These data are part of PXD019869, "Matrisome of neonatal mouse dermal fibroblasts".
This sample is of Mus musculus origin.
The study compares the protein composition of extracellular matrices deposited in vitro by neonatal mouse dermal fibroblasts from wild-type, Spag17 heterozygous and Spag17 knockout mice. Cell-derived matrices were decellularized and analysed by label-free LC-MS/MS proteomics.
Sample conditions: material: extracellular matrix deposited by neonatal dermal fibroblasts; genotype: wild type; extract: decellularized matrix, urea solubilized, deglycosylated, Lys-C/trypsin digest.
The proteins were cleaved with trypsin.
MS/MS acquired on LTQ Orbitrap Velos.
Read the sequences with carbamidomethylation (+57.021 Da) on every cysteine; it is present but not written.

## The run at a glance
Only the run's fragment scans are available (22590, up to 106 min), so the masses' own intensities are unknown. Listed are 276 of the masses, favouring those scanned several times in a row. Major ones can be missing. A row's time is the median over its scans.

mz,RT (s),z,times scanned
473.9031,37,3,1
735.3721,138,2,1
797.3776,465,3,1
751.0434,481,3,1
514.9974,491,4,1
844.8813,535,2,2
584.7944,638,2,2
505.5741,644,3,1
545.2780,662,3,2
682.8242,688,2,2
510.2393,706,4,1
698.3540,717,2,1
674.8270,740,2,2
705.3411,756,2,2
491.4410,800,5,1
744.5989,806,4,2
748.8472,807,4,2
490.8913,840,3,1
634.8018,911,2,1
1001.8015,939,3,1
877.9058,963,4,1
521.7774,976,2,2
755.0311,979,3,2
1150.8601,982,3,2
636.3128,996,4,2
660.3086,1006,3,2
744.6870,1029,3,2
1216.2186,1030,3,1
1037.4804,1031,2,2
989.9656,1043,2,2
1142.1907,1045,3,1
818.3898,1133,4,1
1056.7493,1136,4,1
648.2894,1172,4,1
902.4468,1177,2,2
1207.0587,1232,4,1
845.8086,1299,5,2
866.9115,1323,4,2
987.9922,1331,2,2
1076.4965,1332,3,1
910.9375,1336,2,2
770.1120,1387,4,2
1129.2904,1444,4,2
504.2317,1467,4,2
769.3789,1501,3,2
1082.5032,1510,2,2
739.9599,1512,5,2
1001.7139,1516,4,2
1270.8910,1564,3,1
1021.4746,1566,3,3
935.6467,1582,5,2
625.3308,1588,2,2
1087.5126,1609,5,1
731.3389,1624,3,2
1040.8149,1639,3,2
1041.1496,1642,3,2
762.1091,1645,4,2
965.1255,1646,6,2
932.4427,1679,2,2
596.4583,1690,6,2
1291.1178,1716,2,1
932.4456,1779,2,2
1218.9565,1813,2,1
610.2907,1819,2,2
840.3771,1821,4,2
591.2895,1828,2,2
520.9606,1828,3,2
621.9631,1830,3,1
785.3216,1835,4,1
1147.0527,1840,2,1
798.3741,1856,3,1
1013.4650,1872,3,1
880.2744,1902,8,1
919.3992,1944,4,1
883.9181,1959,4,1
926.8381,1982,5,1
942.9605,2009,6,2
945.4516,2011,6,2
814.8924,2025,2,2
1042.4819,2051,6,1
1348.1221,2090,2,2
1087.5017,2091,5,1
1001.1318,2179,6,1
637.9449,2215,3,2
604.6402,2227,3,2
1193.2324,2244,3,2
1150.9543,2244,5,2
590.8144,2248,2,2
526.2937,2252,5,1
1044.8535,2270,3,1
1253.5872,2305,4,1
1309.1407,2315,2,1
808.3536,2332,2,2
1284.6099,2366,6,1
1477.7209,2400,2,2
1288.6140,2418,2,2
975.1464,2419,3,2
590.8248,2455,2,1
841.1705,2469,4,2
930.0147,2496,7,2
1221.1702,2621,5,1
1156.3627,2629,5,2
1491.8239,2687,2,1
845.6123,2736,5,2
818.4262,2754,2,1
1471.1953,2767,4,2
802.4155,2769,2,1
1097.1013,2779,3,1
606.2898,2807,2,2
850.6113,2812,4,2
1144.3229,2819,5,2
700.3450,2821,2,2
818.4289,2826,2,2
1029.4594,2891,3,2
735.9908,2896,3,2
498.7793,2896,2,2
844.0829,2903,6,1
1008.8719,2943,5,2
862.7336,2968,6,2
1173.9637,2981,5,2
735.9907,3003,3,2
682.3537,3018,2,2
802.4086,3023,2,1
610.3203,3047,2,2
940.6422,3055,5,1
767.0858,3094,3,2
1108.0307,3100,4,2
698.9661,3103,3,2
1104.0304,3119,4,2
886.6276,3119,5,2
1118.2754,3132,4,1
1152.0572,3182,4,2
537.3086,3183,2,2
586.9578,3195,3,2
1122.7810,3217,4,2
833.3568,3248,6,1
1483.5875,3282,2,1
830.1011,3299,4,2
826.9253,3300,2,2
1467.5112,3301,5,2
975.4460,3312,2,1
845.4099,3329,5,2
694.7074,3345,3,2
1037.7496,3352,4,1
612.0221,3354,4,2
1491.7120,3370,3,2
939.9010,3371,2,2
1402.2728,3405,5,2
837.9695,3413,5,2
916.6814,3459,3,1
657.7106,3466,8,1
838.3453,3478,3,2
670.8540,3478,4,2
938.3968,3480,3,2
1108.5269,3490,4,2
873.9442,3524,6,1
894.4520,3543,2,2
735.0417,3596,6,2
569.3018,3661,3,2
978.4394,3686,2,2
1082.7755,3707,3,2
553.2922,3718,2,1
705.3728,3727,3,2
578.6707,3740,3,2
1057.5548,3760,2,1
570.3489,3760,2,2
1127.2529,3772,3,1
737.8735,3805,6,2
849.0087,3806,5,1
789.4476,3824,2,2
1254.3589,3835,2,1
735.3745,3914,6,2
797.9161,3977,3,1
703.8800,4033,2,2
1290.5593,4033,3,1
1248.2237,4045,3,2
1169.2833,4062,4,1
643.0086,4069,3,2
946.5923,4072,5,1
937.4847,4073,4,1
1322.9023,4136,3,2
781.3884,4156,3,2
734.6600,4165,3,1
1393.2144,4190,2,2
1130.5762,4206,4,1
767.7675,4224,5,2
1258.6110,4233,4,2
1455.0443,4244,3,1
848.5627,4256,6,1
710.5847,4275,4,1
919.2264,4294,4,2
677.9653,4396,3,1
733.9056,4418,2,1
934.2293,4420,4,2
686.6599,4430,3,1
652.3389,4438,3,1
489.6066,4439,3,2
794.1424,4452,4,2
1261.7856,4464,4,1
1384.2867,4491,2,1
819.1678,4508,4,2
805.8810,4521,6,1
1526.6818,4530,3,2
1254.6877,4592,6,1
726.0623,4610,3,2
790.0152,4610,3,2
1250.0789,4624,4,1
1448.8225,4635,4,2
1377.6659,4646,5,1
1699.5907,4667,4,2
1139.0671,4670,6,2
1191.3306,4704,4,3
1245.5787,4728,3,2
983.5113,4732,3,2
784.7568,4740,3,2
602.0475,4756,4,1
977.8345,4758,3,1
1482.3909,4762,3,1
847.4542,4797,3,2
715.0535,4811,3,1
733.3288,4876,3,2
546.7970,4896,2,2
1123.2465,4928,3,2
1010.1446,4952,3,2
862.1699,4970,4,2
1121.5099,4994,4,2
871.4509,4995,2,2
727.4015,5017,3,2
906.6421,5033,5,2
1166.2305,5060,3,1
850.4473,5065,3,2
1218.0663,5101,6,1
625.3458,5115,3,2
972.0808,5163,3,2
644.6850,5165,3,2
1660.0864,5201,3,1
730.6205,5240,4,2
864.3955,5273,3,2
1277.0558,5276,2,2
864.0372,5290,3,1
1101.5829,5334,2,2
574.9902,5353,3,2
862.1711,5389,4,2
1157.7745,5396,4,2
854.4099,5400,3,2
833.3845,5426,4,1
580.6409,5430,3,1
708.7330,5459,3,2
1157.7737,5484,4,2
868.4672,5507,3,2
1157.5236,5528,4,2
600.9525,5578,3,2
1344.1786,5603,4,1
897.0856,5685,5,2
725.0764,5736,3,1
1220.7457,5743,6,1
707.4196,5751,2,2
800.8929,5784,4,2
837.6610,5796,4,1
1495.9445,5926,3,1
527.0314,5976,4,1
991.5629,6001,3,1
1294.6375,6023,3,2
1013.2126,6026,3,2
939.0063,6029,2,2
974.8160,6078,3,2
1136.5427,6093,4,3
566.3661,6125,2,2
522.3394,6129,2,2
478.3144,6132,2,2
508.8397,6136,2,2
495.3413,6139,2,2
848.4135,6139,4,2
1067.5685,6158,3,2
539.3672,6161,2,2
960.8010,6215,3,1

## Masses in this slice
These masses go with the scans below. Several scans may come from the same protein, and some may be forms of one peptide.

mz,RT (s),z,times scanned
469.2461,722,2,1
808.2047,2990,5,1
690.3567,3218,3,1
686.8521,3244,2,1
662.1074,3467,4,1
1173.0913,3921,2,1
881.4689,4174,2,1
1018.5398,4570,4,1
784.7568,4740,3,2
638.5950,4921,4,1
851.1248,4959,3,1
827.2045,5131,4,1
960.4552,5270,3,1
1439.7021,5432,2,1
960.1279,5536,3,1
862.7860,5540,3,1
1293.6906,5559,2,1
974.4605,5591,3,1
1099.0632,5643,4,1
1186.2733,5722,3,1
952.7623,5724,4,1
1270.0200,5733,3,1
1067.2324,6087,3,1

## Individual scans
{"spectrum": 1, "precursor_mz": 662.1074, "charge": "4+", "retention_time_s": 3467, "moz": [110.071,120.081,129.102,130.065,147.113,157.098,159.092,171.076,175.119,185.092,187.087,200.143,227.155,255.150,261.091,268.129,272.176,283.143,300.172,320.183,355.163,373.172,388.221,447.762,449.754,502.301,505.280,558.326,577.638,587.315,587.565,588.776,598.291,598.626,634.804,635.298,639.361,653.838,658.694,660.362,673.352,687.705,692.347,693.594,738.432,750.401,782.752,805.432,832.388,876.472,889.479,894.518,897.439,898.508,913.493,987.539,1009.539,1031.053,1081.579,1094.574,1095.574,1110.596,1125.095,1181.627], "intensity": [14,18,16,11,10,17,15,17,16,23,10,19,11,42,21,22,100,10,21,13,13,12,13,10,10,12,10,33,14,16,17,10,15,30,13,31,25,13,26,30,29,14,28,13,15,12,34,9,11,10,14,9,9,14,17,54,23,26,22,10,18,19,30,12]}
Fragment matches:
ion	m/z
y1 +K	147.113
y4 +GPS	388.221
y6 +GL	558.326
y7 +N[Deamidated]	673.352
y9 +PK	898.508
y9^2	449.754
y17^2	889.479
y19^2 +PV	987.539
y19^3	658.694
y20^2 +S	1031.053
y20^3	687.705
y21^2 +T	1081.579
y22^2 +S	1125.095
y22^3	750.401
y23^3 +P	782.752
y23^4	587.315
b2 +WL	300.172
y1-H2O	129.102
y3-H2O^2	157.098
a2	272.176
int. PS	185.092
int. PSTS	373.172
imm. W	159.092
y23^4+i	587.565
Potential peptides: {"WLPSTSPVTGYRVTTTPKN[Deamidated]GLGPSK": "fairly confident, 90%"}

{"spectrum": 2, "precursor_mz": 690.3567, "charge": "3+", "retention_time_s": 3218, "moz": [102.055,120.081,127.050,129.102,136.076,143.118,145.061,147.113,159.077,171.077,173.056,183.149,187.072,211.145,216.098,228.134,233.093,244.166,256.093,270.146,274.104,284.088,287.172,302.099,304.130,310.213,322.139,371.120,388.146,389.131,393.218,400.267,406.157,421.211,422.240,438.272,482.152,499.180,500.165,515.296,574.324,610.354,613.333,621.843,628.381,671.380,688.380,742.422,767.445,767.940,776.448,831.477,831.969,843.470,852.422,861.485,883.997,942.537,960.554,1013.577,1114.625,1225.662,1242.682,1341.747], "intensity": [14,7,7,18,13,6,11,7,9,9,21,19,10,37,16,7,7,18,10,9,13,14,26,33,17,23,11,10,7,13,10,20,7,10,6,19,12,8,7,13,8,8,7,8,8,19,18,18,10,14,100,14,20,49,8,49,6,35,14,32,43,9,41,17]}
Fragment matches:
ion	m/z
y1 +K	147.113
y2 +P	244.166
y3 +R	400.267
y4 +D	515.296
y5 +I	628.381
y6 +N	742.422
y7 +T	843.470
y7^2	422.240
y8 +V	942.537
y9 +A	1013.577
y10 +T	1114.625
y11 +Q	1242.682
y11^2	621.843
y12 +V	1341.747
y12^2	671.380
y14^2 +PL	776.448
y16^2 +SQ	883.997
b2 +N[Deamidated]G	173.056
b3 +E	302.099
b4 +S	389.131
y1-H2O	129.102
y11-NH3	1225.662
y11-NH3^2	613.333
y14-H2O^2	767.445
y14-NH3^2	767.940
y15-H2O^2	831.477
y15-NH3^2	831.969
b3-H2O	284.088
b4-H2O	371.120
b5-H2O	499.180
b5-NH3	500.165
a2	145.061
a3	274.104
int. GE-CO	159.077
int. PL-CO	183.149
int. GE	187.072
int. PL	211.145
int. SQ	216.098
int. VQ	228.134
int. PLV	310.213
int. QPLV	438.272
int. PLVQTA	610.354
imm. E	102.055
Potential peptides: {"N[Deamidated]GESQPLVQTAVTNIDRPK at M+1": "fairly confident, 90%"}

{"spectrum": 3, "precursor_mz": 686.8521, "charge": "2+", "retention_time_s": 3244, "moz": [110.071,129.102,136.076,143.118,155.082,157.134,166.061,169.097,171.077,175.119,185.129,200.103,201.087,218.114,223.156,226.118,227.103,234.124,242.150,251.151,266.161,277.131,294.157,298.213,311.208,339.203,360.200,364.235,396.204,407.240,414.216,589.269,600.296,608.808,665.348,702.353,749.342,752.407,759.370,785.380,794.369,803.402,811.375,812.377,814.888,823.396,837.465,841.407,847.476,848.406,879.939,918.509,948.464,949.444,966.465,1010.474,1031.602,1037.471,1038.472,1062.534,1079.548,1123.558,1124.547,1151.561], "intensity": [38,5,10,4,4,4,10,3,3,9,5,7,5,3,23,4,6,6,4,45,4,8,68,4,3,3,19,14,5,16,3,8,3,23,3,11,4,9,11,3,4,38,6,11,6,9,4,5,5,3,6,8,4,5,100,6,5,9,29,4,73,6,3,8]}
Fragment matches:
ion	m/z
y1 +R	175.119
y3 +NA	360.200
y5 +ND	589.269
y6 +L	702.353
y7 +T	803.402
y8 +Y	966.465
y9 +L	1079.548
y10^2 +H	608.808
b2 +[Carbamyl]-IH	294.157
b3 +L	407.240
y8-NH3	949.444
y10-NH3^2	600.296
a1	129.102
a2	266.161
int. HL-CO	223.156
int. HL	251.151
int. HLY	414.216
imm. H	110.071
imm. Y	136.076
Potential peptides: {"[Carbamyl]-IHLYTLNDNAR": "fairly confident, 85%"}

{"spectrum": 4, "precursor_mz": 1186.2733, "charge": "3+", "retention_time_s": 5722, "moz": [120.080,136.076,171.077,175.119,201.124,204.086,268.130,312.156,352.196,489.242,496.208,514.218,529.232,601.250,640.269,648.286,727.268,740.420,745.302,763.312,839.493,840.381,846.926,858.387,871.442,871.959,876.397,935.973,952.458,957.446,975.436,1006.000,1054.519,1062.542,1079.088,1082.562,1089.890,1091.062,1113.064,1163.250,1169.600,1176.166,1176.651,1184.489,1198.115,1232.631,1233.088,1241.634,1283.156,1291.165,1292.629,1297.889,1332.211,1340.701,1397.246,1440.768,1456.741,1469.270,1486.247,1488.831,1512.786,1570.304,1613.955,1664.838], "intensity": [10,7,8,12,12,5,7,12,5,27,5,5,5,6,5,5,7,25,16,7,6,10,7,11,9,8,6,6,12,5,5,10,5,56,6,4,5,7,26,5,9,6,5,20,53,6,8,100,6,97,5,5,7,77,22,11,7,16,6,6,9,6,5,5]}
Fragment matches:
ion	m/z
y1 +R	175.119
y4 +GQE	489.242
y14^2	871.442
y15^2 +E	935.973
y18^2 +PGV	1062.542
y19^2 +T	1113.064
y20^2 +L	1169.600
y21^2 +G	1198.115
y22^2 +S	1241.634
y23^2 +V	1291.165
y24^2 +V	1340.701
y25^2 +I	1397.246
y26^2 +S	1440.768
y27^2 +G	1469.270
y28^2 +S	1512.786
y29^2 +D	1570.304
b8	763.312
b9 +I	876.397
y9-H2O	1082.562
y22-H2O^2	1232.631
b3-H2O	312.156
b5-H2O	514.218
b6-H2O	601.250
b8-H2O	745.302
b9-H2O	858.387
b10-H2O	957.446
a2	201.124
int. YTYT	529.232
imm. Y	136.076
Potential peptides: {"EVTSDSGSIVVSGLTPGVEYTYTIQVLRDGQER at M+1": "confident, 99%"}

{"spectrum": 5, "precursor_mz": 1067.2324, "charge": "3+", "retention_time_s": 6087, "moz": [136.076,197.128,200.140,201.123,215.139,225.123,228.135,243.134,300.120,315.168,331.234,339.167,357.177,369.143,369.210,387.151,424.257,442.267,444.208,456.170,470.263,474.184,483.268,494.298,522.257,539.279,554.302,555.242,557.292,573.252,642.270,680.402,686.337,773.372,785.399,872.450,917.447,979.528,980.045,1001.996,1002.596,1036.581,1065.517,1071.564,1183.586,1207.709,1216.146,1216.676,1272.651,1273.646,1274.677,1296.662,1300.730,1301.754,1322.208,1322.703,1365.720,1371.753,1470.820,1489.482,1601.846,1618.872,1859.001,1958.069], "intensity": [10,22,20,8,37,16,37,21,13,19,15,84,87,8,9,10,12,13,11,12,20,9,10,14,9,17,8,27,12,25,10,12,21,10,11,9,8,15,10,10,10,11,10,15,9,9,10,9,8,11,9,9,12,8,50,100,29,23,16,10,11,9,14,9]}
Fragment matches:
ion	m/z
y3 +ALK	331.234
y4 +Y	494.298
y6 +SV	680.402
y9 +YEV	1071.564
y11 +TK	1300.730
y12 +A	1371.753
y13 +V	1470.820
y14 +M	1601.846
y17 +SGL	1859.001
y18 +V	1958.069
y18^2	979.528
y23^2	1216.146
y25^2 +PD	1322.208
y26^2 +S	1365.720
b2 +EI	243.134
b3 +N	357.177
b4 +L	470.263
b5 +S	557.292
b2-H2O	225.123
b3-H2O	339.167
b5-H2O	539.279
a2	215.139
a4	442.267
int. IN-CO	200.140
int. LS	201.123
int. IN	228.135
int. SPD	300.120
int. NLS	315.168
int. SPDS	387.151
int. PDSSS	474.184
int. TKYE	522.257
int. PDSSSV	573.252
imm. Y	136.076
y25^2+i	1322.703
Potential peptides: {"EINLSPDSSSVIVSGLMVATKYEVSVYALK": "confident, 99%"}

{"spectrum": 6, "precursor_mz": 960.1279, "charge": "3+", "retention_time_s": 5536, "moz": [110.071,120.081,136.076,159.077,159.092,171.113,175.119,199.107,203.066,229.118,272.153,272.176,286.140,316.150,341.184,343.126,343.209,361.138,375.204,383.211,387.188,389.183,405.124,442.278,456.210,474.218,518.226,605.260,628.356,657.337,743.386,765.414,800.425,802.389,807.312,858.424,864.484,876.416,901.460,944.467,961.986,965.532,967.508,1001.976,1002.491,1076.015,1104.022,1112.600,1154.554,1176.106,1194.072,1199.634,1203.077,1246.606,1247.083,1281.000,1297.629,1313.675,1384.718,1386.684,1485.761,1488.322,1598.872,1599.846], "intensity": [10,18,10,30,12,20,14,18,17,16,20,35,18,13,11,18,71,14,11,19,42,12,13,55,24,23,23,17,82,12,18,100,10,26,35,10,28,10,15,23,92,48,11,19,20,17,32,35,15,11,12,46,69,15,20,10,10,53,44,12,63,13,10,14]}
Fragment matches:
ion	m/z
y1 +R	175.119
y3 +AP	343.209
y4 +V	442.278
y5 +W	628.356
y6 +H	765.414
y6^2	383.211
y7 +V	864.484
y8 +T	965.532
y9 +F	1112.600
y10 +S	1199.634
y11 +N	1313.675
y11^2	657.337
y12 +A	1384.718
y13 +T	1485.761
y13^2	743.386
y17^2	944.467
y18^2 +D	1001.976
y20^2 +GF	1104.022
y21^2 +T	1154.554
y22^2 +P	1203.077
y23^2 +S	1246.606
b2 +TG	159.077
b4 +LD	387.188
b5 +S	474.218
b9	876.416
y22-H2O^2	1194.072
b5-H2O	456.210
int. GL	171.113
int. PT	199.107
int. DS	203.066
int. LD	229.118
int. GLD	286.140
int. LDS	316.150
int. DSSD	405.124
int. PTGFD	518.226
int. PTGFDS	605.260
imm. H	110.071
imm. F	120.081
imm. W	159.092
Potential peptides: {"TGLDSPTGFDSSDITANSFTVHWVAPR": "confident, 99%"}

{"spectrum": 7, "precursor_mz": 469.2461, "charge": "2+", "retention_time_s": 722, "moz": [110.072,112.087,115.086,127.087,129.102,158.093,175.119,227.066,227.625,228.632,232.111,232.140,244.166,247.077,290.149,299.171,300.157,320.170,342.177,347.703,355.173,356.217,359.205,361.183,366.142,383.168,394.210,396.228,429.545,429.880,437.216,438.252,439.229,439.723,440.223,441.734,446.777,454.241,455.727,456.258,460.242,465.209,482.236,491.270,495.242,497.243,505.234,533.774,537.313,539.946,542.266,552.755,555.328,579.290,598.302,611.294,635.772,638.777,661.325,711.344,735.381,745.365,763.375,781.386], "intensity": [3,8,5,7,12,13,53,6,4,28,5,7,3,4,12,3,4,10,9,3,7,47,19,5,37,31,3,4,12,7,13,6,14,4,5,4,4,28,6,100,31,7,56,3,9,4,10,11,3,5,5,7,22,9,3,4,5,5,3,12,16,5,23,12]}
Fragment matches:
ion	m/z
y1 +R	175.119
y3 +PS	359.205
y4 +P	456.258
y4^2	228.632
y5 +V	555.328
y6^2 +R	356.217
b2 +[Gln->pyro-Glu]-QD	227.066
b3 +R	383.168
b4 +V	482.236
b5 +P	579.290
b5^2	290.149
b7 +PS	763.375
y1-NH3	158.093
y3-NH3	342.177
y4-H2O	438.252
y4-NH3	439.229
y5-H2O	537.313
y6-NH3^2	347.703
b3-NH3	366.142
b4-NH3	465.209
b7-H2O	745.365
a3	355.173
a4	454.241
a7	735.381
prec-H2O^2	460.242
imm. R-NH3	112.087
Potential peptides: {"[Gln->pyro-Glu]-QDRVPPSR": "confident, 99%"}

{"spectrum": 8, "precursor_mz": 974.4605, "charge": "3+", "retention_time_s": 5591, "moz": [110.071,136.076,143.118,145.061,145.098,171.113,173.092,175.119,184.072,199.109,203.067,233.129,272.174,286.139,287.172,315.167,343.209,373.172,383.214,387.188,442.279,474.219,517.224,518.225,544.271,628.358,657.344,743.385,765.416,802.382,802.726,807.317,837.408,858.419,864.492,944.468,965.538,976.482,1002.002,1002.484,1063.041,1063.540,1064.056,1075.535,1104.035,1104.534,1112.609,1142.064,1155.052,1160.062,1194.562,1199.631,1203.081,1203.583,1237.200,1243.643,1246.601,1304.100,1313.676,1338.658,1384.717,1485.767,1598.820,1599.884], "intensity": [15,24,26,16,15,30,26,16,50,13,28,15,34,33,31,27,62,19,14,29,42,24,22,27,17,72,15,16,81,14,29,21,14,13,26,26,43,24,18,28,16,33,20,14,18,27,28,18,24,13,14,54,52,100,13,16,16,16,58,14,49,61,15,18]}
Relative to scan 6, the neutral mass is about 43.00 Da heavier. Shared peaks include that scan's y11^2, y12, y13, y13^2, y17^2, y20^2, y22^2 and y23^2. Moved by the same mass: scan 6's b5 to 517.224.
Fragment matches:
ion	m/z
y1 +R	175.119
y2 +P	272.174
y3 +A	343.209
y4 +V	442.279
y5 +W	628.358
y6 +H	765.416
y6^2	383.214
y7 +V	864.492
y8 +T	965.538
y9 +F	1112.609
y10 +S	1199.631
y11 +N	1313.676
y11^2	657.344
y12 +A	1384.717
y13 +T	1485.767
y13^2	743.385
y14 +I	1598.820
y17^2 +SSD	944.468
y18^2 +D	1002.002
y19^2 +F	1075.535
y20^2 +G	1104.035
y22^2 +PT	1203.081
y23^2 +S	1246.601
y24^2 +D	1304.100
b1 +[Carbamyl]-T	145.061
b3 +GL	315.167
b5 +DS	517.224
y22-NH3^2	1194.562
b2-H2O	184.072
a3	287.172
int. GL-CO	143.118
int. TA-CO	145.098
int. GL	171.113
int. TA	173.092
int. PT	199.109
int. DS	203.067
int. GLD	286.139
int. GLDS	373.172
int. PTGFD	518.225
imm. H	110.071
y20^2+i	1104.534
y22^2+i	1203.583
Potential peptides: {"[Carbamyl]-TGLDSPTGFDSSDITANSFTVHWVAPR": "fairly confident, 90%"}

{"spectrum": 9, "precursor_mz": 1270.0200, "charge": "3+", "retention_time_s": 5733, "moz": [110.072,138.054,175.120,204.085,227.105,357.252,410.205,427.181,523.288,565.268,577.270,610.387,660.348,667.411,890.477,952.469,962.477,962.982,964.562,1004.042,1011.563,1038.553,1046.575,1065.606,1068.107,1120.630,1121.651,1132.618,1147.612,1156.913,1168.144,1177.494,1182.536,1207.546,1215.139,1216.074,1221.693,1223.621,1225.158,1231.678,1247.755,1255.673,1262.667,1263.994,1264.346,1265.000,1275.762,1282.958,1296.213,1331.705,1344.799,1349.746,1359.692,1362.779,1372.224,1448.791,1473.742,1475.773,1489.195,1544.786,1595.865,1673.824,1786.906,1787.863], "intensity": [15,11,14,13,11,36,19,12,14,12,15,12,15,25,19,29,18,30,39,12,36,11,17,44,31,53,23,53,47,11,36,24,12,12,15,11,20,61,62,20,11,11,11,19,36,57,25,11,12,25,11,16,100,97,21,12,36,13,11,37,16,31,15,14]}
Fragment matches:
ion	m/z
y1 +R	175.120
y4 +SWE	577.270
y7 +LTV	890.477
y9 +GV	1046.575
y10 +T	1147.612
y12 +PD	1359.692
y13 +N	1473.742
y14 +A	1544.786
y15 +E	1673.824
y16 +L	1786.906
y17^2 +H	962.477
y22^2	1223.621
y25^2 +PLS	1372.224
b9	964.562
b10 +T	1065.606
b12 +PL	1275.762
b13 +S	1362.779
b19^2	1011.563
b20^2 +L	1068.107
b21^2 +E	1132.618
b22^2 +A	1168.144
b23^2 +N	1225.158
a12	1247.755
prec-H2O^3	1263.994
prec-NH3^3	1264.346
int. PPTN	410.205
int. PPTNL	523.288
int. PPTNLH	660.348
imm. H	110.072
y17^2+i	962.982
Potential peptides: {"DAPIVNRVVTPLSPPTNLHLEANPDTGVLTVSWER": "fairly confident, 90%"}

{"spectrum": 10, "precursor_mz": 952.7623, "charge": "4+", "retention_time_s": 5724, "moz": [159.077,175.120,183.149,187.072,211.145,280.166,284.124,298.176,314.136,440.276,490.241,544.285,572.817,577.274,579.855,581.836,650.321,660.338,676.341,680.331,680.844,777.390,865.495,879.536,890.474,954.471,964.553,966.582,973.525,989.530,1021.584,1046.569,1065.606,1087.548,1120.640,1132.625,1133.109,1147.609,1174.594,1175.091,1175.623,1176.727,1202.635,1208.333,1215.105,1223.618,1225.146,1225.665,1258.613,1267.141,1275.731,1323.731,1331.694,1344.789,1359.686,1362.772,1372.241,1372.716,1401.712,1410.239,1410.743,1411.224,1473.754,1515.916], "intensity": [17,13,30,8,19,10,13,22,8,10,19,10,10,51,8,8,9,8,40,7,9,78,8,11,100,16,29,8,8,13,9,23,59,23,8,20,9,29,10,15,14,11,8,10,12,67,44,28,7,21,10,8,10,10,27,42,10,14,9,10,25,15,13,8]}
The same neutral mass as scan 9, at another charge and at about the same time. Recurring here: scan 9's y1, y4, y7, y9, y10, y12, y13 and y22^2.
Fragment matches:
ion	m/z
y1 +R	175.120
y3 +WE	490.241
y4 +S	577.274
y5 +V	676.341
y6 +T	777.390
y7 +L	890.474
y8 +V	989.530
y9 +G	1046.569
y10 +T	1147.609
y12 +PD	1359.686
y13 +N	1473.754
y21^2	1175.091
y22^2 +P	1223.618
y23^2 +S	1267.141
y32^3	1175.623
b2 +DA	187.072
b3 +P	284.124
b8	865.495
b9 +V	964.553
b10 +T	1065.606
b11^2 +P	581.836
b12 +L	1275.731
b13 +S	1362.772
b21^2	1132.625
b23^2 +AN	1225.146
b27^2	1410.239
b28^3 +V	973.525
y22-NH3^2	1215.105
y23-NH3^2	1258.613
b11-H2O^2	572.817
b13-H2O	1344.789
b26-H2O^2	1372.716
b27-NH3^2	1401.712
a2	159.077
int. PI-CO	183.149
int. PI	211.145
int. VTP-H2O	280.166
int. VTP	298.176
int. PDT	314.136
b27^2+i	1410.743
Potential peptides: {"DAPIVNRVVTPLSPPTNLHLEANPDTGVLTVSWER": "confident, 99%"}

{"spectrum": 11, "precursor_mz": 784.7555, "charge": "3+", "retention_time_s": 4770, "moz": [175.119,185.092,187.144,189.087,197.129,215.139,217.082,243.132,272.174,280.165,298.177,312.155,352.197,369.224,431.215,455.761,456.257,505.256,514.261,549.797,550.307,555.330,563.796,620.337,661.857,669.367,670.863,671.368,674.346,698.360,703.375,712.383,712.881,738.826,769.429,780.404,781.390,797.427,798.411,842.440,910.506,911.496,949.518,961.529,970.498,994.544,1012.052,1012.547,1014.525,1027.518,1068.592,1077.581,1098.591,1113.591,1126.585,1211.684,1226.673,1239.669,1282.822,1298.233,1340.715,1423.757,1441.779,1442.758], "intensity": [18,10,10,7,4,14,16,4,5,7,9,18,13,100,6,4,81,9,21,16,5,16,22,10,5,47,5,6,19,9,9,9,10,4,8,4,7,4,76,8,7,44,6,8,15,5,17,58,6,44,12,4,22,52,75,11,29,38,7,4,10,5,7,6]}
Fragment matches:
ion	m/z
y1 +R	175.119
y2 +P	272.174
y3 +P	369.224
y4 +S	456.257
y5 +V	555.330
y6 +N	669.367
y7 +E	798.411
y8 +L	911.496
y9 +T	1012.547
y10 +T	1113.591
y11 +I	1226.673
y18^2	961.529
y19^2 +T	1012.052
y20^2 +L	1068.592
b2 +DT	217.082
b4 +LT	431.215
b6 +SR	674.346
b8 +PA	842.440
b9 +Q	970.498
b10 +G	1027.518
b10^2	514.261
b11 +V	1126.585
b11^2	563.796
b12 +I	1239.669
b12^2	620.337
b13 +T	1340.715
b13^2	670.863
y3-NH3	352.197
y7-H2O	780.404
y7-NH3	781.390
b3-H2O	312.155
b10-H2O^2	505.256
b13-H2O^2	661.857
b14-H2O	1423.757
b14-H2O^2	712.383
a2	189.087
a11	1098.591
int. SP	185.092
int. TL-CO	187.144
int. TL-H2O	197.129
int. TL	215.139
int. LE	243.132
b13^2+i	671.368
b14-H2O^2+i	712.881
Potential peptides: {"DTLTSRPAQGVITTLENVSPPR": "confident, 99%"}

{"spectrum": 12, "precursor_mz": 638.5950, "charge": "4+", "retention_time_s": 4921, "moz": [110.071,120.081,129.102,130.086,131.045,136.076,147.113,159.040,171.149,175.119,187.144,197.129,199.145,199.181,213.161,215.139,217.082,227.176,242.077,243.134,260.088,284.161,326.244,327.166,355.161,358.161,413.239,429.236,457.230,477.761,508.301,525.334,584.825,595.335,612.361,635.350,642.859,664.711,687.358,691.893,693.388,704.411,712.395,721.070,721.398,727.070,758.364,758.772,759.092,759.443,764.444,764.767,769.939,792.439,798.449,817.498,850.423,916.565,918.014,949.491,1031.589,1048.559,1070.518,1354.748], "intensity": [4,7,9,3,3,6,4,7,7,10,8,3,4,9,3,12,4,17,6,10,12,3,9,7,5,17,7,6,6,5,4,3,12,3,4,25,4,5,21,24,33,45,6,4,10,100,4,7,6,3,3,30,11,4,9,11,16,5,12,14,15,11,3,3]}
Fragment matches:
ion	m/z
y1 +R	175.119
y5	612.361
y7^2 +NV	413.239
y8^2 +E	477.761
y10^2 +TL	584.825
y11^2 +T	635.350
y12^2 +I	691.893
y14^2 +GV	769.939
y17^2 +PAQ	918.014
y19^3 +SR	693.388
y20^3 +T	727.070
y21^3 +L	764.767
y22^3 +T	798.449
b1 +[Carbamyl]-D	159.040
b2 +T	260.088
b10	1070.518
y4-NH3	508.301
y5-NH3	595.335
b2-H2O	242.077
b3-H2O	355.161
a1	131.045
int. TL-CO	187.144
int. TL-H2O	197.129
int. VI	213.161
int. TL	215.139
int. LE	243.134
int. VSP	284.161
Potential peptides: {"[Carbamyl]-DTLTSRPAQGVITTLENVSPPRR": "fairly confident, 85%"}

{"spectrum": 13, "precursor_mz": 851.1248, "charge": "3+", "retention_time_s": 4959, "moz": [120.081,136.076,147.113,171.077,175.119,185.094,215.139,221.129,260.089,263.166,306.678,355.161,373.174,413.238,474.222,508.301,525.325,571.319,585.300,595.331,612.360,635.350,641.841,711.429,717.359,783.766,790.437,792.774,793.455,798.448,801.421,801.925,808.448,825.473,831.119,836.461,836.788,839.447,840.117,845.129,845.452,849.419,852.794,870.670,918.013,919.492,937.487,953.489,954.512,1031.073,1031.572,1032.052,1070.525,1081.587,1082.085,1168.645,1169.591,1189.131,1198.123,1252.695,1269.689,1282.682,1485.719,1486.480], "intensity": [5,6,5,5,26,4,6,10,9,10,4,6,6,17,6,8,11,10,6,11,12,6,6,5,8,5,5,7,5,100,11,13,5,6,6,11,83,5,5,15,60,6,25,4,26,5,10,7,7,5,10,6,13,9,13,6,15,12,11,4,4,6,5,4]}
Same neutral mass as scan 12, in a different charge state. Shared peaks include scan 12's b2, b10, y1, y5, y7^2, y11^2, y17^2 and y22^3.
Fragment matches:
ion	m/z
y1 +R	175.119
y4 +PPR	525.325
y4^2	263.166
y5 +S	612.360
y5^2	306.678
y6 +V	711.429
y7 +N	825.473
y7^2	413.238
y8 +E	954.512
y10 +TL	1168.645
y11 +T	1269.689
y11^2	635.350
y17^2	918.013
y22^3	798.448
b2 +[Carbamyl]-DT	260.089
b3 +L	373.174
b4 +T	474.222
b6 +SR	717.359
b10	1070.525
b11 +V	1169.591
b11^2	585.300
b12 +I	1282.682
b12^2	641.841
b22^2	1189.131
y4-NH3	508.301
y5-NH3	595.331
y7-NH3	808.448
y8-NH3	937.487
y19-NH3^2	1031.073
y20-NH3^2	1081.587
b3-H2O	355.161
b15-H2O^2	790.437
prec-H2O^3	845.129
prec-NH3^3	845.452
int. SP	185.094
int. TL	215.139
y19-NH3^2+i	1031.572
y20-NH3^2+i	1082.085
Potential peptides: {"[Carbamyl]-DTLTSRPAQGVITTLENVSPPRR": "tentative, 60%"}

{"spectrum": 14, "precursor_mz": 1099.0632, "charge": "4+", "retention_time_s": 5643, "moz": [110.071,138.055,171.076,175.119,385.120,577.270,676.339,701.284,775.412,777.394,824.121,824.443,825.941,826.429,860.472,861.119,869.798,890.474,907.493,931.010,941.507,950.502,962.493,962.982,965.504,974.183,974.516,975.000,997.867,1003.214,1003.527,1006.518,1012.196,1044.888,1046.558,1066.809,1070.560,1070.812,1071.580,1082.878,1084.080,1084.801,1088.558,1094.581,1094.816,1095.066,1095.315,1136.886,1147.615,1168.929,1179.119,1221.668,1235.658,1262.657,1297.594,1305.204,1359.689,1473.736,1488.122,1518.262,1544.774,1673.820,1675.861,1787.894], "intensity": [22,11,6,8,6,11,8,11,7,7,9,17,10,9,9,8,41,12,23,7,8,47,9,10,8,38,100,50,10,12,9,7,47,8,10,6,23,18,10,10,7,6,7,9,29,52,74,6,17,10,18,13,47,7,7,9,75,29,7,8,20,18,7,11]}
Against scan 9, this peptide measures about 585.19 Da heavier. The peaks in common include that scan's y7, y9, y10, y12, y13, y14, y15 and y17^2.
Fragment matches:
ion	m/z
y1 +R	175.119
y4 +SWE	577.270
y5 +V	676.339
y6 +T	777.394
y7 +L	890.474
y9 +GV	1046.558
y10 +T	1147.615
y11 +D	1262.657
y12 +P	1359.689
y13 +N	1473.736
y14 +A	1544.774
y15 +E	1673.820
y17^2 +HL	962.493
b6	701.284
b14^2	775.412
b15^2 +T	825.941
b17^2 +PL	931.010
b18^2 +S	974.516
b20^2 +PP	1071.580
b22^2 +TN	1179.119
b23^2 +L	1235.658
b23^3	824.121
b24^3 +H	869.798
b25^3 +L	907.493
b26^3 +E	950.502
b27^3 +A	974.183
b28^3 +N	1012.196
b30^3 +PD	1082.878
b18-H2O^2	965.504
prec-H2O^4	1094.581
prec-NH3^4	1094.816
imm. H	110.071
prec-NH3^4+i	1095.066
prec-NH3^4+2i	1095.315
Potential peptides: {"DGQERDAPIVNRVVTPLSPPTNLHLEANPDTGVLTVSWER": "confident, 99%"}

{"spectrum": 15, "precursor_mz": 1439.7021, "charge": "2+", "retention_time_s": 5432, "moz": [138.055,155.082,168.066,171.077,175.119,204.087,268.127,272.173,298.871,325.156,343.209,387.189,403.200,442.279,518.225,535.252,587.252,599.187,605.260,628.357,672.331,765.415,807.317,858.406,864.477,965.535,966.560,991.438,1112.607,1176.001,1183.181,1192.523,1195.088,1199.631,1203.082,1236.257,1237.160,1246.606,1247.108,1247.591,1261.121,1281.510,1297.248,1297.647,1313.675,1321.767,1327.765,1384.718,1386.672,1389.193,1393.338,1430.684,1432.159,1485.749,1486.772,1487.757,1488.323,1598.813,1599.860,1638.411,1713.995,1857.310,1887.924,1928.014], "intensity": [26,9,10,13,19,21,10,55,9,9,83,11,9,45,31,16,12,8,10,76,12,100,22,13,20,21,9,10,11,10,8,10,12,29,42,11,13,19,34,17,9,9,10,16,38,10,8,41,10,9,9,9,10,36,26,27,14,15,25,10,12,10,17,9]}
The same neutral mass as scan 6, at another charge, but 2 min earlier. Recurring here: scan 6's y8, y9, y10, y11, y12, y13, y22^2 and y23^2.
Fragment matches:
ion	m/z
y1 +R	175.119
y2 +P	272.173
y3 +A	343.209
y4 +V	442.279
y5 +W	628.357
y6 +H	765.415
y7 +V	864.477
y8 +T	965.535
y9 +F	1112.607
y10 +S	1199.631
y11 +N	1313.675
y12 +A	1384.718
y13 +T	1485.749
y17	1887.924
y22^2	1203.082
y23^2 +S	1246.606
b4	387.189
b7 +SPT	672.331
b10 +GFD	991.438
b9-H2O	858.406
prec-H2O^2	1430.684
int. PTGF	403.200
int. PTGFD	518.225
int. PTGFDS	605.260
y23^2+i	1247.108
Potential peptides: {"TGLDSPTGFDSSDITANSFTVHWVAPR": "fairly confident, 90%"}

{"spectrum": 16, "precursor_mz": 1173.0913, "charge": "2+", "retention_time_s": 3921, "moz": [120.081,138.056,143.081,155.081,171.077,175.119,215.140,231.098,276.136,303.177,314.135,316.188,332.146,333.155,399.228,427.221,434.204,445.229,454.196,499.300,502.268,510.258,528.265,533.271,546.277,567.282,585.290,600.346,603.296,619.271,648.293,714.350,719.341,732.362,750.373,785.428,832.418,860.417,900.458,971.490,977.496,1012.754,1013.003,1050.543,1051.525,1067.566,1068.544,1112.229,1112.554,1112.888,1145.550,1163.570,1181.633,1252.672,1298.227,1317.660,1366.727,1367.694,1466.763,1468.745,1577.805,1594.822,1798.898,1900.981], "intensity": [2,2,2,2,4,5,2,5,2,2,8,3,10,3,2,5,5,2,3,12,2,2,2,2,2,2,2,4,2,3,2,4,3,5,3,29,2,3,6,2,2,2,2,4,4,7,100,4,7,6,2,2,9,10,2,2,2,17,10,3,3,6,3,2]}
Fragment matches:
ion	m/z
y1 +R	175.119
y2 +Q	303.177
y4 +PV	499.300
y5 +T	600.346
y7 +GQ	785.428
y8 +N[Deamidated]	900.458
y9 +A	971.490
y10 +P	1068.544
y11 +I	1181.633
y12 +A	1252.672
y13 +D	1367.694
y14 +V	1466.763
y15 +Q	1594.822
y17 +GF	1798.898
b2 +TE	231.098
b3 +T	332.146
b4 +I	445.229
b5 +T	546.277
b6 +G	603.296
b7 +F	750.373
b9 +QV	977.496
b11 +DA	1163.570
y10-H2O	1050.543
y10-NH3	1051.525
y15-NH3	1577.805
b3-H2O	314.135
b4-H2O	427.221
b5-H2O	528.265
b6-H2O	585.290
b7-H2O	732.362
b8-H2O	860.417
b11-H2O	1145.550
int. TI	215.140
int. FQ	276.136
int. TIT	316.188
int. GFQ	333.155
int. VDAI	399.228
int. TGFQ	434.204
imm. F	120.081
Potential peptides: {"TETITGFQVDAIPAN[Deamidated]GQTPVQR at M+1": "fairly confident, 90%"}

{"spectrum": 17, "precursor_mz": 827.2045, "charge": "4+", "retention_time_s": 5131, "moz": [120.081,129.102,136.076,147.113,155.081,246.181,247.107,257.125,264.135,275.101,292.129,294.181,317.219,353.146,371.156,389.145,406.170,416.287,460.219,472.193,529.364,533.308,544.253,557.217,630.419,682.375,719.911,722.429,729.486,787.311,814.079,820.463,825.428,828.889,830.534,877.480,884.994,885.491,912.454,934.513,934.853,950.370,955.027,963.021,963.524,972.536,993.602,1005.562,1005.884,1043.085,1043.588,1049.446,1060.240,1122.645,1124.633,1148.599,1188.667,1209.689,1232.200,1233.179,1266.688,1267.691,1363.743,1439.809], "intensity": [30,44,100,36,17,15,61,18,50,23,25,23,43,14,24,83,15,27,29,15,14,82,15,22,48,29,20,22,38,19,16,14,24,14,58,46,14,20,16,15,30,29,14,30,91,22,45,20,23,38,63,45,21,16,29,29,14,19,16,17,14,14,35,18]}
Fragment matches:
ion	m/z
y1 +K	147.113
y2 +V	246.181
y3 +A	317.219
y4 +V	416.287
y5 +L	529.364
y6 +T	630.419
y7 +V	729.486
y8 +T	830.534
y9 +Y	993.602
y10 +E	1122.645
y11 +S	1209.689
y12 +G	1266.688
y13 +P	1363.743
y13^2	682.375
y19^2	1043.085
y20^2 +Y	1124.633
y21^2 +K	1188.667
y22^2 +S	1232.200
y23^2 +A	1267.691
y26^3 +GPL	934.513
y28^3 +NV	1005.562
b2 +QY	292.129
b3 +N	406.170
y1-H2O	129.102
b2-NH3	275.101
b3-NH3	389.145
b5-H2O	544.253
b8-H2O	825.428
b9-H2O	912.454
b17-H2O^2	963.021
b17-NH3^2	963.524
b21-NH3^2	1148.599
a2	264.135
int. GP	155.081
int. PGSE	371.156
int. PLRNLQ	722.429
imm. Y	136.076
y26^3+i	934.853
y19^2+i	1043.588
Potential peptides: {"QYNVGPLASKYPLRNLQPGSEYTVTLVAVK": "confident, 99%"}

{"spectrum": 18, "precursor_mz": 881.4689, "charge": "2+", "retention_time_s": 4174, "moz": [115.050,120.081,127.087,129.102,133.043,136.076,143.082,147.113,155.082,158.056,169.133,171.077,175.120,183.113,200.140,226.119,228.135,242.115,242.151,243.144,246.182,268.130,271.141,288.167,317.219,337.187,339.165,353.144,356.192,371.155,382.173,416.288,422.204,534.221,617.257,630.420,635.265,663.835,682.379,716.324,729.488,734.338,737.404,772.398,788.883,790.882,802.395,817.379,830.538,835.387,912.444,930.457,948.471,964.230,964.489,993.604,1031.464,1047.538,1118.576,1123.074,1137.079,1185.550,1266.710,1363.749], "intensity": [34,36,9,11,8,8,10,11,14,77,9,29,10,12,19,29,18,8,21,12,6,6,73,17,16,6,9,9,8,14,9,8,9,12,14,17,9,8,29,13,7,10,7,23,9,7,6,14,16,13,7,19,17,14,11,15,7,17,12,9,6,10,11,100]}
Compared with scan 17, this peptide measures about 1543.87 Da lighter. Shared peaks include scan 17's y3, y4, y6, y7, y8, y9, y13 and y13^2.
Fragment matches:
ion	m/z
y1 +K	147.113
y2 +V	246.182
y3 +A	317.219
y4 +V	416.288
y6 +TL	630.420
y7 +V	729.488
y8 +T	830.538
y9 +Y	993.604
y13	1363.749
y13^2	682.379
b1 +[Carbamyl]-N	158.056
b2 +L	271.141
y1-H2O	129.102
y14-H2O^2	737.404
b3-NH3	382.173
a2	243.144
int. PG-CO	127.087
int. PG	155.082
int. QP	226.119
int. PGS	242.115
int. LQ	242.151
int. PGSE	371.155
int. PGSEY	534.221
int. PGSEYT	635.265
imm. Y	136.076
Potential peptides: {"[Carbamyl]-NLQPGSEYTVTLVAVK": "fairly confident, 90%"}

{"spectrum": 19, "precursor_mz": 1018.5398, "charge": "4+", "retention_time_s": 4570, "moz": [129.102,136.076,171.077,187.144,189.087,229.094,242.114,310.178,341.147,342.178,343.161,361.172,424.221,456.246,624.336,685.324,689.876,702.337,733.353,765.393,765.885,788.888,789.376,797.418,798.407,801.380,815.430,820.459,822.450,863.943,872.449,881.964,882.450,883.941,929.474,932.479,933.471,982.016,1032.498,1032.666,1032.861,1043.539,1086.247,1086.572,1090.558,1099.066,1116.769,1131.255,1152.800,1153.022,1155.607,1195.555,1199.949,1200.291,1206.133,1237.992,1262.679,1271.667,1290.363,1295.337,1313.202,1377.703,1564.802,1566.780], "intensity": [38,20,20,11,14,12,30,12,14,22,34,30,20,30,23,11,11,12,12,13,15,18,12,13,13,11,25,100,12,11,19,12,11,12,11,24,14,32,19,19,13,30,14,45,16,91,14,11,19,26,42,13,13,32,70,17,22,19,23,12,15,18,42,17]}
Fragment matches:
ion	m/z
y2 +YK	310.178
y3 +N	424.221
y5 +SI	624.336
y7 +PV	820.459
y17^2	881.964
y18^2 +T	932.479
y19^2 +V	982.016
y21^2 +YA	1099.066
y22^2 +L	1155.607
y23^2 +T	1206.133
y24^2 +I	1262.679
y25^2 +T	1313.202
y30^2	1564.802
y30^3	1043.539
y31^3 +K	1086.247
y34^3 +NNI	1199.949
b2 +ST	189.087
b4 +AT	361.172
b7 +INN	702.337
b8 +I	815.430
y1-H2O	129.102
y21-NH3^2	1090.558
b2-H2O	171.077
b3-H2O	242.114
b4-H2O	343.161
b5-H2O	456.246
b7-NH3	685.324
b8-H2O	797.418
b8-NH3	798.407
b15-H2O^2	765.393
b15-NH3^2	765.885
b17-H2O^2	872.449
b18-NH3^2	929.474
int. NN	229.094
int. PGAD	341.147
int. INN	342.178
imm. Y	136.076
y34^3+i	1200.291
Potential peptides: {"STATINNIKPGADYTITLYAVTGRGDSPASSKPVSINYK": "fairly confident, 90%"}

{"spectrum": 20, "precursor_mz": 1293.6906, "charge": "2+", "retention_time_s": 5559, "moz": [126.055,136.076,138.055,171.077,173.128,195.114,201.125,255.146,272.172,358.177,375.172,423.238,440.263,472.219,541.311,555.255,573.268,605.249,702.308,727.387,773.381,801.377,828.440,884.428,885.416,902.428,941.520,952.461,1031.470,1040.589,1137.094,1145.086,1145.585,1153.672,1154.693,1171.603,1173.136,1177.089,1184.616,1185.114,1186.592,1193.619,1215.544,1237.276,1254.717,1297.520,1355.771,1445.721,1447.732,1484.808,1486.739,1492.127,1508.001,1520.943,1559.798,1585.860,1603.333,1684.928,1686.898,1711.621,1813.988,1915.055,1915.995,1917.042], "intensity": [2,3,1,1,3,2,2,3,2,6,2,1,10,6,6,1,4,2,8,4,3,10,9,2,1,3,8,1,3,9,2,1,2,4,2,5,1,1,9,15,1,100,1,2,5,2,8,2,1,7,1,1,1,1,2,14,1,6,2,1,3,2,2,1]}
Fragment matches:
ion	m/z
y2 +PR	272.172
y4 +PA	440.263
y5 +T	541.311
y6 +W	727.387
y7 +T	828.440
y8 +I	941.520
y9 +V	1040.589
y10 +I	1153.672
y11 +T	1254.717
y12 +T	1355.771
y13 +E	1484.808
y14 +T	1585.860
y15 +V	1684.928
y16 +E	1813.988
y20^2	1145.086
y21^2 +P	1193.619
b2 +SI	201.125
b7	773.381
b8 +E	902.428
y2-NH3	255.146
y4-NH3	423.238
y21-H2O^2	1184.616
y21-NH3^2	1185.114
a2	173.128
int. PP	195.114
int. PPY	358.177
int. PPYN	472.219
int. PPYNT	573.268
int. PPYNTE	702.308
imm. Y	136.076
y20^2+i	1145.585
Potential peptides: {"SIPPYNTEVTETTIVITWTPAPR": "fairly confident, 90%"}

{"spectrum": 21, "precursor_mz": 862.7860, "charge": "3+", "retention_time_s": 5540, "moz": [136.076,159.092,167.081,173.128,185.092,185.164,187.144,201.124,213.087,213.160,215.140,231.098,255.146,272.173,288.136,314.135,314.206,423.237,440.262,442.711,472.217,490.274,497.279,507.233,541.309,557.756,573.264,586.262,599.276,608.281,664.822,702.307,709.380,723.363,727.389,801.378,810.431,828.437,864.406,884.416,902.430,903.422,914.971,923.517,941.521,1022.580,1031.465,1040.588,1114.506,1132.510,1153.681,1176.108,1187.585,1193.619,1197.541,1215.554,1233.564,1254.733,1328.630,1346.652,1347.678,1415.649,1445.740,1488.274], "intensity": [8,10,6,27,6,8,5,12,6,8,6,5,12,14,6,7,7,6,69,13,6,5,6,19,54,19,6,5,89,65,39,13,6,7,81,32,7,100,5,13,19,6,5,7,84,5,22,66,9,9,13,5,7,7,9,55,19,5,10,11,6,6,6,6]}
Same neutral mass as scan 20, at another charge and at about the same time. Recurring here: that scan's y5, y6, y7, y8, y9, y10, y11 and y21^2.
Fragment matches:
ion	m/z
y2 +PR	272.173
y4 +PA	440.262
y5 +T	541.309
y6 +W	727.389
y7 +T	828.437
y8 +I	941.521
y9 +V	1040.588
y10 +I	1153.681
y11 +T	1254.733
y21^2	1193.619
b2 +SI	201.124
b8	902.430
y2-NH3	255.146
y4-NH3	423.237
y6-H2O	709.380
y7-H2O	810.431
y8-H2O	923.517
y9-H2O	1022.580
b8-H2O	884.416
a2	173.128
int. IV-CO	185.164
int. TI-CO	187.144
int. TE-H2O	213.087
int. IV	213.160
int. TI	215.140
int. TE	231.098
int. TW	288.136
int. TIV	314.206
int. PPYN	472.217
int. PPYNT	573.264
int. PPYNTE	702.307
imm. Y	136.076
imm. W	159.092
Potential peptides: {"SIPPYNTEVTETTIVITWTPAPR": "confident, 98%"}

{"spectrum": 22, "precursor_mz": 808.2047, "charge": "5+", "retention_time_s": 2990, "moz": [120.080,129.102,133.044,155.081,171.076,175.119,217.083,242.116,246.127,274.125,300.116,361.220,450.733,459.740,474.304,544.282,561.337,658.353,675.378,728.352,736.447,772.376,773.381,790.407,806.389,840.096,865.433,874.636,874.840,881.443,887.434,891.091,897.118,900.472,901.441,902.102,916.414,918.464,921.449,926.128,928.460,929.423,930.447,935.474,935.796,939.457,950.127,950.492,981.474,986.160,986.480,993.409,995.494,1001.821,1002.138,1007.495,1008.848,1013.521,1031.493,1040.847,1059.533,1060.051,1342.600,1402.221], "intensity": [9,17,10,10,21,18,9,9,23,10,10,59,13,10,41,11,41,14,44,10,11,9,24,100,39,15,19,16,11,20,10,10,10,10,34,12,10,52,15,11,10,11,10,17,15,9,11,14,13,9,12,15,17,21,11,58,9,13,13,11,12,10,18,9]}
Fragment matches:
ion	m/z
y1 +R	175.119
y3 +SV	361.220
y4 +I	474.304
y5 +S	561.337
y6 +N	675.378
y7 +D	790.407
y8 +Q	918.464
y8^2	459.740
y26^3	1008.848
b17^2	881.443
b19^2 +ID	995.494
b20^2 +K	1059.533
b26^3	935.474
b28^3 +TD	1007.495
y6-NH3	658.353
y7-NH3	773.381
y8-NH3	901.441
y8-H2O^2	450.733
b19-H2O^2	986.480
int. TD	217.083
Potential peptides: {"GDSPASSKPVSINYKTEIDKPSQM[Oxidation]QVTDVQDNSISVR": "fairly confident, 90%"}

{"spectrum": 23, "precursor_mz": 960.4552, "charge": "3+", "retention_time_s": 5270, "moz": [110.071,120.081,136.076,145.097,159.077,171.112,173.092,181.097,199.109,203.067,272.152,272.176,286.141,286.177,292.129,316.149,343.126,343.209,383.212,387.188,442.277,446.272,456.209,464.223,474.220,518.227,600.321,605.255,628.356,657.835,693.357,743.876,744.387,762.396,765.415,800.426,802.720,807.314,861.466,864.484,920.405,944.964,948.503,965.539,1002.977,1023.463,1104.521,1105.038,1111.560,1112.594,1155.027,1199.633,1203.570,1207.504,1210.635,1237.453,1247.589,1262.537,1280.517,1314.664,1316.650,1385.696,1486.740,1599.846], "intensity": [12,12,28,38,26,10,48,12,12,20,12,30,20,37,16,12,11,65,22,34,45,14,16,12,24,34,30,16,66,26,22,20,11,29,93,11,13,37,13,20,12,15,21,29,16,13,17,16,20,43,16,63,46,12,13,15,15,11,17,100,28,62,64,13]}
Compared with scan 15, this peptide measures about 0.95 Da heavier. The peaks in common include that scan's y3, y4, y5, y6, y7, y8, y9 and y10. Shifted by that mass, divided by the ion's charge: that scan's y12 to 1385.696, y22^2 to 1203.570.
Fragment matches:
ion	m/z
y3 +APR	343.209
y4 +V	442.277
y5 +W	628.356
y6 +H	765.415
y6^2	383.212
y7 +V	864.484
y8 +T	965.539
y9 +F	1112.594
y10 +S	1199.633
y10^2	600.321
y11 +N[Deamidated]	1314.664
y11^2	657.835
y12 +A	1385.696
y12^2	693.357
y13 +T	1486.740
y13^2	743.876
y14 +I	1599.846
y14^2	800.426
y17^2 +SSD	944.964
y20^2 +GFD	1104.521
y22^2 +PT	1203.570
b2 +TG	159.077
b4 +LD	387.188
b5 +S	474.220
b13	1280.517
y8-NH3	948.503
b5-H2O	456.209
int. TA-CO	145.097
int. GL	171.112
int. TA	173.092
int. PT-H2O	181.097
int. PT	199.109
int. DS	203.067
int. GLD	286.141
int. ITA	286.177
int. LDS	316.149
int. PTGFD	518.227
int. PTGFDS	605.255
imm. H	110.071
imm. F	120.081
Potential peptides: {"TGLDSPTGFDSSDITAN[Deamidated]SFTVHWVAPR": "confident, 99%"}

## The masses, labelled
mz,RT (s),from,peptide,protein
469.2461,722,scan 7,[Gln->pyro-Glu]-QDRVPPSR,Fn1
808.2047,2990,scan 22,GDSPASSKPVSINYKTEIDKPSQM[Oxidation]QVTDVQDNSISVR,Fn1
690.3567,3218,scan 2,N[Deamidated]GESQPLVQTAVTNIDRPK at M+1,Fn1
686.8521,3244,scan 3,[Carbamyl]-IHLYTLNDNAR,Fn1
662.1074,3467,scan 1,WLPSTSPVTGYRVTTTPKN[Deamidated]GLGPSK,Fn1
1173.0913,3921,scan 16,TETITGFQVDAIPAN[Deamidated]GQTPVQR at M+1,Fn1
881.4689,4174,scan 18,[Carbamyl]-NLQPGSEYTVTLVAVK,Fn1
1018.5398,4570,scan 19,STATINNIKPGADYTITLYAVTGRGDSPASSKPVSINYK,Fn1
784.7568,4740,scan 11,DTLTSRPAQGVITTLENVSPPR,Fn1
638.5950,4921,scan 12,[Carbamyl]-DTLTSRPAQGVITTLENVSPPRR,Fn1
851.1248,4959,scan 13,[Carbamyl]-DTLTSRPAQGVITTLENVSPPRR (uncertain),"Fn1, if the peptide is right"
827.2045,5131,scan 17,QYNVGPLASKYPLRNLQPGSEYTVTLVAVK,Fn1
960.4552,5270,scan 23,TGLDSPTGFDSSDITAN[Deamidated]SFTVHWVAPR,Fn1
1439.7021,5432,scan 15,TGLDSPTGFDSSDITANSFTVHWVAPR,Fn1
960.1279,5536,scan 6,TGLDSPTGFDSSDITANSFTVHWVAPR,Fn1
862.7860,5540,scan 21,SIPPYNTEVTETTIVITWTPAPR,Fn1
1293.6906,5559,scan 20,SIPPYNTEVTETTIVITWTPAPR,Fn1
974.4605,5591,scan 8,[Carbamyl]-TGLDSPTGFDSSDITANSFTVHWVAPR,Fn1
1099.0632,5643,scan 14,DGQERDAPIVNRVVTPLSPPTNLHLEANPDTGVLTVSWER,Fn1
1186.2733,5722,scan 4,EVTSDSGSIVVSGLTPGVEYTYTIQVLRDGQER at M+1,Fn1
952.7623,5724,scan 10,DAPIVNRVVTPLSPPTNLHLEANPDTGVLTVSWER,Fn1
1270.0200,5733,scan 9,DAPIVNRVVTPLSPPTNLHLEANPDTGVLTVSWER,Fn1
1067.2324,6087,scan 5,EINLSPDSSSVIVSGLMVATKYEVSVYALK,Fn1

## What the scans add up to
- Scans 1, 2, 3, 4, 5, 6, 7, 8, 9, 10, 11, 12, 14, 15, 16, 17, 18, 19, 20, 21, 22 and 23: 17 peptides of Fibronectin (Fn1, P11276). These scans cover residues 1040-1069, 1089-1111, 1129-1196, 1446-1472, 1493-1500, 1591-1676, 1708-1726, 1857-1909, 1928-1949 and 1971-1981 of its 2477 residues. Scan 13 may belong here too.